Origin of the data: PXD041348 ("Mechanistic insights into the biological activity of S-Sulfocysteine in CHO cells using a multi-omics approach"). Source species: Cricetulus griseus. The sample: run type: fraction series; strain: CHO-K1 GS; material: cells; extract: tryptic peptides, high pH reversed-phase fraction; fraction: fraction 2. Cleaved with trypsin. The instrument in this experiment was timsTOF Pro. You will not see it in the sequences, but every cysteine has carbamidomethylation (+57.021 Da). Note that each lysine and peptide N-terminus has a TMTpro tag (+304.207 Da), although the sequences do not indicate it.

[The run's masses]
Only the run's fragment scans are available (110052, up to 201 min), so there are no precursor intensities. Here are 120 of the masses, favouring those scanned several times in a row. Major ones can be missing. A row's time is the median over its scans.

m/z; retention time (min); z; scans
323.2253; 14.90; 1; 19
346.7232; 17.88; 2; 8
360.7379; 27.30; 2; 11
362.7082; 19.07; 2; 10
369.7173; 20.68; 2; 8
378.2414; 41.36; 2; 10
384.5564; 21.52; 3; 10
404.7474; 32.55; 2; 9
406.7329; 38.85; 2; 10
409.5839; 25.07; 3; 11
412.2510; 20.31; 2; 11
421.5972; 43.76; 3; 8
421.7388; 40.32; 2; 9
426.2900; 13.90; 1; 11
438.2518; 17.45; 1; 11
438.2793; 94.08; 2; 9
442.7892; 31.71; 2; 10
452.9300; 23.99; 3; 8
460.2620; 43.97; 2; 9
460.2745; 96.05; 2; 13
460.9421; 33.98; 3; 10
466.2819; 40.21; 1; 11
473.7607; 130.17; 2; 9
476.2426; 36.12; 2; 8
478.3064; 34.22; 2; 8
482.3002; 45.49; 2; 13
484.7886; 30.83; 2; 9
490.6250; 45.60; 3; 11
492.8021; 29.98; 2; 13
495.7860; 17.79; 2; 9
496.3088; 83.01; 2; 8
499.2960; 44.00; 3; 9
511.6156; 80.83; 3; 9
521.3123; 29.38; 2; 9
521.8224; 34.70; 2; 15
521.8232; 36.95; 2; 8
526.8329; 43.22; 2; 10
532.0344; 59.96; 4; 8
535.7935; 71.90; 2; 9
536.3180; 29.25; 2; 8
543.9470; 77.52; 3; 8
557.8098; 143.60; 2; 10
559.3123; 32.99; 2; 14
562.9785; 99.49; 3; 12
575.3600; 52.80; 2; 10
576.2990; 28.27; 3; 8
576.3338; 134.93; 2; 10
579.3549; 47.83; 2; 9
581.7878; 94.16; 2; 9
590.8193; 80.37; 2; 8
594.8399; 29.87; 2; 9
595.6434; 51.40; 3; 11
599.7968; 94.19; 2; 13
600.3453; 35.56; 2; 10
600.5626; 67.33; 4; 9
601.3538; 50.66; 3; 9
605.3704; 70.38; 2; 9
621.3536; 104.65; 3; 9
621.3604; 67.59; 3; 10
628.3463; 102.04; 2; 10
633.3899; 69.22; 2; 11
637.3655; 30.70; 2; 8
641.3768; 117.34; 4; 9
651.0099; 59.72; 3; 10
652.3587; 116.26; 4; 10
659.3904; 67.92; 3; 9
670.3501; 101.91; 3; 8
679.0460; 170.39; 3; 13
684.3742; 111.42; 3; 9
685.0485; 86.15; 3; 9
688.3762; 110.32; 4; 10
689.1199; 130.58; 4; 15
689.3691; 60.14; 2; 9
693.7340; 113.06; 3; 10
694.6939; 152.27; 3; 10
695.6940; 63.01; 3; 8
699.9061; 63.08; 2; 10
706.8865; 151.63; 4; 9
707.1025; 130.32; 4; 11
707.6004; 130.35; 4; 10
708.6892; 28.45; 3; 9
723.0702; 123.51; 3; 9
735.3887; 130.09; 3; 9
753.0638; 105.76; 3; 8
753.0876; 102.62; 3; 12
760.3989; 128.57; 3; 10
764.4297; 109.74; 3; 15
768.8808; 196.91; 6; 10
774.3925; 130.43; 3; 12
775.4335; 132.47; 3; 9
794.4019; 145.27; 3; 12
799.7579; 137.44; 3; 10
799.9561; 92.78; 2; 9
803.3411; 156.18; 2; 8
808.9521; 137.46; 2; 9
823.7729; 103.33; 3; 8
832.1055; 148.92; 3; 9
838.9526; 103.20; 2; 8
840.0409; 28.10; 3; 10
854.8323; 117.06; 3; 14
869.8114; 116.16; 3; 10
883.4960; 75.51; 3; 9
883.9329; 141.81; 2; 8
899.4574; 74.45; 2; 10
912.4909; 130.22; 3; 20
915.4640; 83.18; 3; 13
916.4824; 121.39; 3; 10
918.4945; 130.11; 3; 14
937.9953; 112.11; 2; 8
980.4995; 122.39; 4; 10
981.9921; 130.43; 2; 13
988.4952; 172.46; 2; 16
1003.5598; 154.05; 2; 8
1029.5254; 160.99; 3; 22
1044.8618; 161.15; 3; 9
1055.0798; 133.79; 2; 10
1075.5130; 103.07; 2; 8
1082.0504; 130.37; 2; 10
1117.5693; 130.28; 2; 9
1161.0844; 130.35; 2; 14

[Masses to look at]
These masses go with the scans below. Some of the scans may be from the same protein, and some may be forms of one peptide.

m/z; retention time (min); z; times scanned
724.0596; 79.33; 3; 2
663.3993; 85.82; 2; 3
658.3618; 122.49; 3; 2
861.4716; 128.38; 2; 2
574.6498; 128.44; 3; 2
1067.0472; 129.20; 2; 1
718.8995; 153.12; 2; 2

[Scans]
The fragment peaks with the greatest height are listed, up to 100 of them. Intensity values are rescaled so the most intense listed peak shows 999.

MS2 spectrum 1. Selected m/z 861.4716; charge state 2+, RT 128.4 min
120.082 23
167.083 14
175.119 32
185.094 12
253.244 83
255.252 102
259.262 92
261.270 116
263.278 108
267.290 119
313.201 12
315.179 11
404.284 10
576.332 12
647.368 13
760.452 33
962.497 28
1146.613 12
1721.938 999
Identified fragments: 120.082 = imm F; 175.119 = y1; 404.284 = b1; 576.332 = b3; 647.368 = b4; 760.452 = b5; 962.497 = y8; 1146.613 = y10; 1721.938 = precursor
Likeliest peptide: VGDAIPSVEVFER
Match probability: 90%
Other candidates: n/a

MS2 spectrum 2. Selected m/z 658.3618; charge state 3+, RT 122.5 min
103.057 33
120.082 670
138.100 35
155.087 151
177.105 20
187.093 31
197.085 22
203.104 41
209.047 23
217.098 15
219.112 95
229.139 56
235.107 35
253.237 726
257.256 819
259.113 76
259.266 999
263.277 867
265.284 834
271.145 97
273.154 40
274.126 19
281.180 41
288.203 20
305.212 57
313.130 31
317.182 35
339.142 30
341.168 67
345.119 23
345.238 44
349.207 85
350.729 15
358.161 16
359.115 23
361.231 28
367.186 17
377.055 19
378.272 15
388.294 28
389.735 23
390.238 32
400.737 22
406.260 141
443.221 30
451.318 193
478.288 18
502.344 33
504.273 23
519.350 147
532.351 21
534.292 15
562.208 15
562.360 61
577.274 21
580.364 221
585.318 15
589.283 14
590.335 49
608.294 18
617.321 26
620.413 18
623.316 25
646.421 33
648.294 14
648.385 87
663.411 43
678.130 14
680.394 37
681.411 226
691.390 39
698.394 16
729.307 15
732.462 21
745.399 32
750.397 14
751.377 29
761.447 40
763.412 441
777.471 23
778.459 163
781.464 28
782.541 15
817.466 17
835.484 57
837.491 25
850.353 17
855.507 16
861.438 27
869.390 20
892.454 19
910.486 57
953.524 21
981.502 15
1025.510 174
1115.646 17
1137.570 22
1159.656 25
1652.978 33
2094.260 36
Identified fragments: 120.082 = imm F; 305.212 = tag ion; 358.161 = internal-LED; 378.272 = a1; 389.735 = y4++; 406.260 = b1; 451.318 = y1; 519.350 = b2; 562.360 = y2-H2O; 580.364 = y2; 648.385 = b3; 663.411 = y3-H2O; 681.411 = y3; 745.399 = b4-H2O; 761.447 = y4-NH3; 763.412 = b4; 778.459 = y4; 817.466 = y5-H2O; 835.484 = y5; 910.486 = b5; 1025.510 = b6
Likeliest peptide: TLEDFDLGPTEK
Match probability: 99%
Other candidates: n/a

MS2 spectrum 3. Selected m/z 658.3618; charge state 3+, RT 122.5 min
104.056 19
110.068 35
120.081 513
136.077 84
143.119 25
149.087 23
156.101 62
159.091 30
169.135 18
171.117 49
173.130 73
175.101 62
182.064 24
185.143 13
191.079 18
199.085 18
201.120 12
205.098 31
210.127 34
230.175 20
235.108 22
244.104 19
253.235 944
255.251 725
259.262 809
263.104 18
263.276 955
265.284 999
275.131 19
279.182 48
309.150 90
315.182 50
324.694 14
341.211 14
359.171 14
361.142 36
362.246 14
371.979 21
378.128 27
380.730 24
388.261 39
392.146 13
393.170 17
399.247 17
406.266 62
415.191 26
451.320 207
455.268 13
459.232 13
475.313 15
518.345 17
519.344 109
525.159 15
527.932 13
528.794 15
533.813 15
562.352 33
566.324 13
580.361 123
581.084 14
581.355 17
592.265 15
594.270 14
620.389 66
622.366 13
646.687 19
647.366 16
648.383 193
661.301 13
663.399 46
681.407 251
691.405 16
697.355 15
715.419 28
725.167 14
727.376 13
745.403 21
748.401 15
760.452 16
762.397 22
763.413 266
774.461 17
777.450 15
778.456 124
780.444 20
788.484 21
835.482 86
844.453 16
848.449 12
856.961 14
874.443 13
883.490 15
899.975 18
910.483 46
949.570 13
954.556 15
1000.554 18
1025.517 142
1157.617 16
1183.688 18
Same precursor as scan 2 and at about the same time. The peaks in common include that scan's b4, b5, b6, y1, y2, y3, y4 and y5.
Identified fragments: 120.081 = imm F; 341.211 = y3++; 378.128 = internal-DFD; 380.730 = y4-H2O++; 392.146 = internal-EDF; 406.266 = b1; 451.320 = y1; 519.344 = b2; 562.352 = y2-H2O; 580.361 = y2; 620.389 = a3; 648.383 = b3; 663.399 = y3-H2O; 681.407 = y3; 745.403 = b4-H2O; 760.452 = y4-H2O; 763.413 = b4; 778.456 = y4; 835.482 = y5; 910.483 = b5; 1025.517 = b6
Likeliest peptide: TLEDFDLGPTEK
Match probability: 99%
Other candidates: n/a

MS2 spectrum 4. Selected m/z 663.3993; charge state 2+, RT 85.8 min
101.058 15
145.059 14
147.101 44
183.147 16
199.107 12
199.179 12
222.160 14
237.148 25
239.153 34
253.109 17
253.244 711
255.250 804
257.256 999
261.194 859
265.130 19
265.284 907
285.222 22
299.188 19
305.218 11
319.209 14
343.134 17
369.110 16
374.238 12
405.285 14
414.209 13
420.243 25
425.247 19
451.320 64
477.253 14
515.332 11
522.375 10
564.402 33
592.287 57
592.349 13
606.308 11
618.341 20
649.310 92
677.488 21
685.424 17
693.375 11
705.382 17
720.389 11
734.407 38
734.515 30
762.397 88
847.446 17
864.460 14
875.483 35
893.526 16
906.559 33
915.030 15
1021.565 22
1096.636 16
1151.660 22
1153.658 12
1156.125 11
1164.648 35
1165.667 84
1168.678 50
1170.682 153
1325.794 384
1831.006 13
Identified fragments: 420.243 = b1; 451.320 = y1; 564.402 = y2; 592.287 = b3; 649.310 = b4; 677.488 = y3; 734.515 = y4; 762.397 = b5; 875.483 = b6; 906.559 = y6; 1325.794 = precursor
Likeliest peptide: DGDGLLK
Match probability: 55%
Other candidates: DGDGIIK [35%]

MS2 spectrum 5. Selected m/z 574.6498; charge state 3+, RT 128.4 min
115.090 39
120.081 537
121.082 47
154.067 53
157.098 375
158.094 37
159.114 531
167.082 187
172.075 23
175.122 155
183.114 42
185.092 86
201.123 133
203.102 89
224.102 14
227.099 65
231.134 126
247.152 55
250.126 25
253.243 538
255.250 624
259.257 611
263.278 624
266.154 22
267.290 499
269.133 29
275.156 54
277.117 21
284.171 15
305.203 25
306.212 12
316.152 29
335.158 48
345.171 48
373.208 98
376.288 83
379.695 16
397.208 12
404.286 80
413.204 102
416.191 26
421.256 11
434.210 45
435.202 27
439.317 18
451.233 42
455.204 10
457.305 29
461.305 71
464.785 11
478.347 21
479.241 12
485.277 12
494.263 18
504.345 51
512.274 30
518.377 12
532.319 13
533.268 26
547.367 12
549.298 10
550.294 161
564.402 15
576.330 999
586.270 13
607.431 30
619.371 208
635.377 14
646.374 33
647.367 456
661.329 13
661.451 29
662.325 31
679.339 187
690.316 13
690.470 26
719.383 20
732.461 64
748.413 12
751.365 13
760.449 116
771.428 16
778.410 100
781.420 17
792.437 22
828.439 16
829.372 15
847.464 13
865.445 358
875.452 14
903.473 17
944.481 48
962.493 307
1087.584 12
Same neutral mass as scan 1, at another charge and at about the same time. Shared peaks include that scan's b1, b3, b4, b5, y1 and y8.
Identified fragments: 120.081 = imm F; 158.094 = y1-NH3; 175.122 = y1; 316.152 = internal-SVE; 376.288 = a1; 397.208 = internal-DAIP; 404.286 = b1; 413.204 = internal-PSVE; 434.210 = y3-NH3; 451.233 = y3; 461.305 = b2; 512.274 = internal-PSVEV; 533.268 = y4-NH3; 550.294 = y4; 576.330 = b3; 619.371 = a4; 647.367 = b4; 661.329 = y5-H2O; 662.325 = y5-NH3; 679.339 = y5; 732.461 = a5; 760.449 = b5; 778.410 = y6; 865.445 = y7; 944.481 = y8-H2O; 962.493 = y8
Likeliest peptide: VGDAIPSVEVFER
Match probability: 99%
Other candidates: n/a

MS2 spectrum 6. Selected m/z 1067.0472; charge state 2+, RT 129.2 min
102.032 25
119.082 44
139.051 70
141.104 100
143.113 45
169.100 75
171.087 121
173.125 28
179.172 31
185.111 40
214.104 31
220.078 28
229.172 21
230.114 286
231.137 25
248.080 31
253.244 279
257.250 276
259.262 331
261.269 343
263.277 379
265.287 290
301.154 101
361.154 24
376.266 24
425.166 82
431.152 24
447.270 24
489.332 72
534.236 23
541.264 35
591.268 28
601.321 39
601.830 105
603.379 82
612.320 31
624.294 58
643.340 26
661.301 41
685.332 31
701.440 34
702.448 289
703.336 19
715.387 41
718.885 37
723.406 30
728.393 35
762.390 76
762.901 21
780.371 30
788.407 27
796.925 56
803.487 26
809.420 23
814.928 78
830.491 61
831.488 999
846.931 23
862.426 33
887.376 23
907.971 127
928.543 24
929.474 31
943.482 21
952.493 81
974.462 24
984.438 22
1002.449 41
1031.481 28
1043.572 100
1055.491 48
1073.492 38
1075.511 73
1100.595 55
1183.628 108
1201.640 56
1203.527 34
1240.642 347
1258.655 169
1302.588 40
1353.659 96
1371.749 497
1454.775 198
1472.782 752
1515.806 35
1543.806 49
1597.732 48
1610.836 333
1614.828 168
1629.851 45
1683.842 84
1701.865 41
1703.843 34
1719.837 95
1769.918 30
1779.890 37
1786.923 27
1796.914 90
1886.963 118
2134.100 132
Identified fragments: 230.114 = y2; 301.154 = y3; 361.154 = internal-CSL; 489.332 = b2; 541.264 = internal-PDGTGL; 603.379 = b3; 661.301 = y6; 702.448 = b4; 831.488 = b5; 928.543 = b6; 1043.572 = b7; 1073.492 = y11-NH3; 1100.595 = b8; 1183.628 = b9-H2O; 1201.640 = b9; 1240.642 = b10-H2O; 1258.655 = b10; 1302.588 = y13; 1371.749 = b11; 1454.775 = b12-H2O; 1472.782 = b12; 1614.828 = b13-H2O; 1701.865 = b14-H2O; 1719.837 = b14; 1886.963 = b16-NH3
Likeliest peptide: ALNVEPDGTGLTCSLAPN
Match probability: 99%
Other candidates: n/a

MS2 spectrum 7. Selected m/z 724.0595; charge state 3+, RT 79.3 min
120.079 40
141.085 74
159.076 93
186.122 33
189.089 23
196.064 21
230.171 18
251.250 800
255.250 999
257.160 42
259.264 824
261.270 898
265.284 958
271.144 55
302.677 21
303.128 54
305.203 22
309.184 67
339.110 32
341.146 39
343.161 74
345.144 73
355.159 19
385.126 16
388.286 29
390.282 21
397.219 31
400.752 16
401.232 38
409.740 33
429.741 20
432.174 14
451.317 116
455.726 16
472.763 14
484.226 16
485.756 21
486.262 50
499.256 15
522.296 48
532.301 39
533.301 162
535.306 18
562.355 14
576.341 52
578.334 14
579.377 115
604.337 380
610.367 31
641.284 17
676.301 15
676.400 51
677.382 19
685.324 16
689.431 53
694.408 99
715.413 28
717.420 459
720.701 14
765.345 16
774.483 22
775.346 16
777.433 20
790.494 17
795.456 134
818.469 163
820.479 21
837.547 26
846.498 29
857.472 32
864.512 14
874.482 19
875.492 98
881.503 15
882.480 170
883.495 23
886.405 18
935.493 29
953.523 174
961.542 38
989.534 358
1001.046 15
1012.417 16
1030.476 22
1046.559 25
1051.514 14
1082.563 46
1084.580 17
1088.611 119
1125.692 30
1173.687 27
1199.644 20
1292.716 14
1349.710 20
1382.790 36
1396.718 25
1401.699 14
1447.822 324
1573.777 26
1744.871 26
Identified fragments: 343.161 = internal-NVE; 432.174 = internal-STDQ; 451.317 = y1; 533.301 = b2; 562.355 = y2-NH3; 576.341 = a3; 579.377 = y2; 604.337 = b3; 676.400 = y3-H2O; 677.382 = y3-NH3; 689.431 = a4; 694.408 = y3; 717.420 = b4; 777.433 = y4-H2O; 795.456 = y4; 818.469 = b5; 857.472 = b6-H2O; 875.492 = b6; 882.480 = y5; 953.523 = y6; 961.542 = a7; 989.534 = b7; 1082.563 = y7; 1088.611 = b8; 1199.644 = b9-H2O; 1573.777 = b13-H2O
Likeliest peptide: NNALTGNVEASTDQK
Match probability: 99%
Other candidates: n/a

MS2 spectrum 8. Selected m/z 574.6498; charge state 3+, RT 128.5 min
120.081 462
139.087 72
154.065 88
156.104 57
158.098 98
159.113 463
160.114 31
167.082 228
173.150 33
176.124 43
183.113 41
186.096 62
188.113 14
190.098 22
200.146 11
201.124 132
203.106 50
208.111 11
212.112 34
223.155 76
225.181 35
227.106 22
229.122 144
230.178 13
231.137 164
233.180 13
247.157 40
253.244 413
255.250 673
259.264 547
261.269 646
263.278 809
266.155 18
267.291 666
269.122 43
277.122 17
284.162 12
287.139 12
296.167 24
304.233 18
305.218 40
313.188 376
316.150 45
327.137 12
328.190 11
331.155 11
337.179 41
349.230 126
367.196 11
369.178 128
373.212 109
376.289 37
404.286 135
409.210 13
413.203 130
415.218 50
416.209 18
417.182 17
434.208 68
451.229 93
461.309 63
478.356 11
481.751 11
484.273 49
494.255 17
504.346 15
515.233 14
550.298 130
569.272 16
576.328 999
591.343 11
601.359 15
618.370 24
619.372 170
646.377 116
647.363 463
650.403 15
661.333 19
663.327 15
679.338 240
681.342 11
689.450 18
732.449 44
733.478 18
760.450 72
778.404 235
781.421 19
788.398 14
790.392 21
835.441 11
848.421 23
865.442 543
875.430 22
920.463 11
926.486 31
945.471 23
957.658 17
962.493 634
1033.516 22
Same precursor as scan 5 and at about the same time. Recurring here: scan 5's b4, b5, y3, y4, y5, y6, y7 and y8.
Identified fragments: 120.081 = imm F; 284.162 = internal-PSV; 287.139 = y2-NH3; 316.150 = internal-SVE; 376.289 = a1; 404.286 = b1; 413.203 = internal-PSVE; 415.218 = internal-SVEV; 434.208 = y3-NH3; 451.229 = y3; 461.309 = b2; 481.751 = y8++; 550.298 = y4; 576.328 = b3; 619.372 = a4; 647.363 = b4; 661.333 = y5-H2O; 679.338 = y5; 760.450 = b5; 778.404 = y6; 848.421 = y7-NH3; 865.442 = y7; 945.471 = y8-NH3; 962.493 = y8
Likeliest peptide: VGDAIPSVEVFER
Match probability: 99%
Other candidates: n/a

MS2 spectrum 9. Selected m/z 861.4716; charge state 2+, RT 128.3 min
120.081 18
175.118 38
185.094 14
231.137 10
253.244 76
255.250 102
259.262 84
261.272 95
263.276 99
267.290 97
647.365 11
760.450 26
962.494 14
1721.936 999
The same precursor as scan 1 and at about the same time. Recurring here: that scan's b4, b5, y1 and y8.
Identified fragments: 120.081 = imm F; 175.118 = y1; 647.365 = b4; 760.450 = b5; 962.494 = y8; 1721.936 = precursor
Likeliest peptide: VGDAIPSVEVFER
Match probability: 90%
Other candidates: n/a

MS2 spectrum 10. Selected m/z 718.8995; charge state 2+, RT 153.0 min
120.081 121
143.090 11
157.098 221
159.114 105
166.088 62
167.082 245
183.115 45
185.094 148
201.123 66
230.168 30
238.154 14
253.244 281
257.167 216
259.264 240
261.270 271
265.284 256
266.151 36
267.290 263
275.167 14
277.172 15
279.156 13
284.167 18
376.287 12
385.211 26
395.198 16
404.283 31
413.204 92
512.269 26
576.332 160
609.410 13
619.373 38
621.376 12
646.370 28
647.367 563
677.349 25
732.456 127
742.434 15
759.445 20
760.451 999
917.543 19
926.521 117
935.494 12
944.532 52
Relative to scan 5, the neutral mass is about 285.14 Da lighter. Shared peaks include scan 5's b1, b3, b4 and b5. Shifted by that mass: scan 5's y3 to 166.088 (y1 here), y8 to 677.349 (y6 here).
Identified fragments: 120.081 = imm F; 166.088 = y1; 376.287 = a1; 404.283 = b1; 413.204 = internal-PSVE; 512.269 = internal-PSVEV; 576.332 = b3; 619.373 = a4; 647.367 = b4; 677.349 = y6; 732.456 = a5; 742.434 = b5-H2O; 760.451 = b5; 926.521 = b7-H2O; 944.532 = b7
Likeliest peptide: VGDAIPSVEVF
Match probability: 99%
Other candidates: n/a

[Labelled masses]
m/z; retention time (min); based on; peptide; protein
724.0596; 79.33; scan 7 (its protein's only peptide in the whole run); NNALTGNVEASTDQK; Alg13 (rests on one peptide)
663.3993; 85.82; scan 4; DGDGLLK (I or L uncertain); Clybl
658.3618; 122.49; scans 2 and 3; TLEDFDLGPTEK; Clybl
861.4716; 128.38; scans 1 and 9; VGDAIPSVEVFER; Prdx5
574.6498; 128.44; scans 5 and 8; VGDAIPSVEVFER; Prdx5
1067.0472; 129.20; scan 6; ALNVEPDGTGLTCSLAPN; Prdx5
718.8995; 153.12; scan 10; VGDAIPSVEVF; Prdx5

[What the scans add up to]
- Scans 1, 5, 6, 8, 9 and 10: 3 peptides of Peroxiredoxin-5 (Prdx5, G3I887). These scans cover residues 57-69 and 191-208 of its 213 residues.
- Scans 2, 3 and 4: 2 peptides of Citramalyl-CoA lyase, mitochondrial (Clybl, A0A8C2MKV0). These scans cover residues 91-102 and 248-254 of its 338 residues.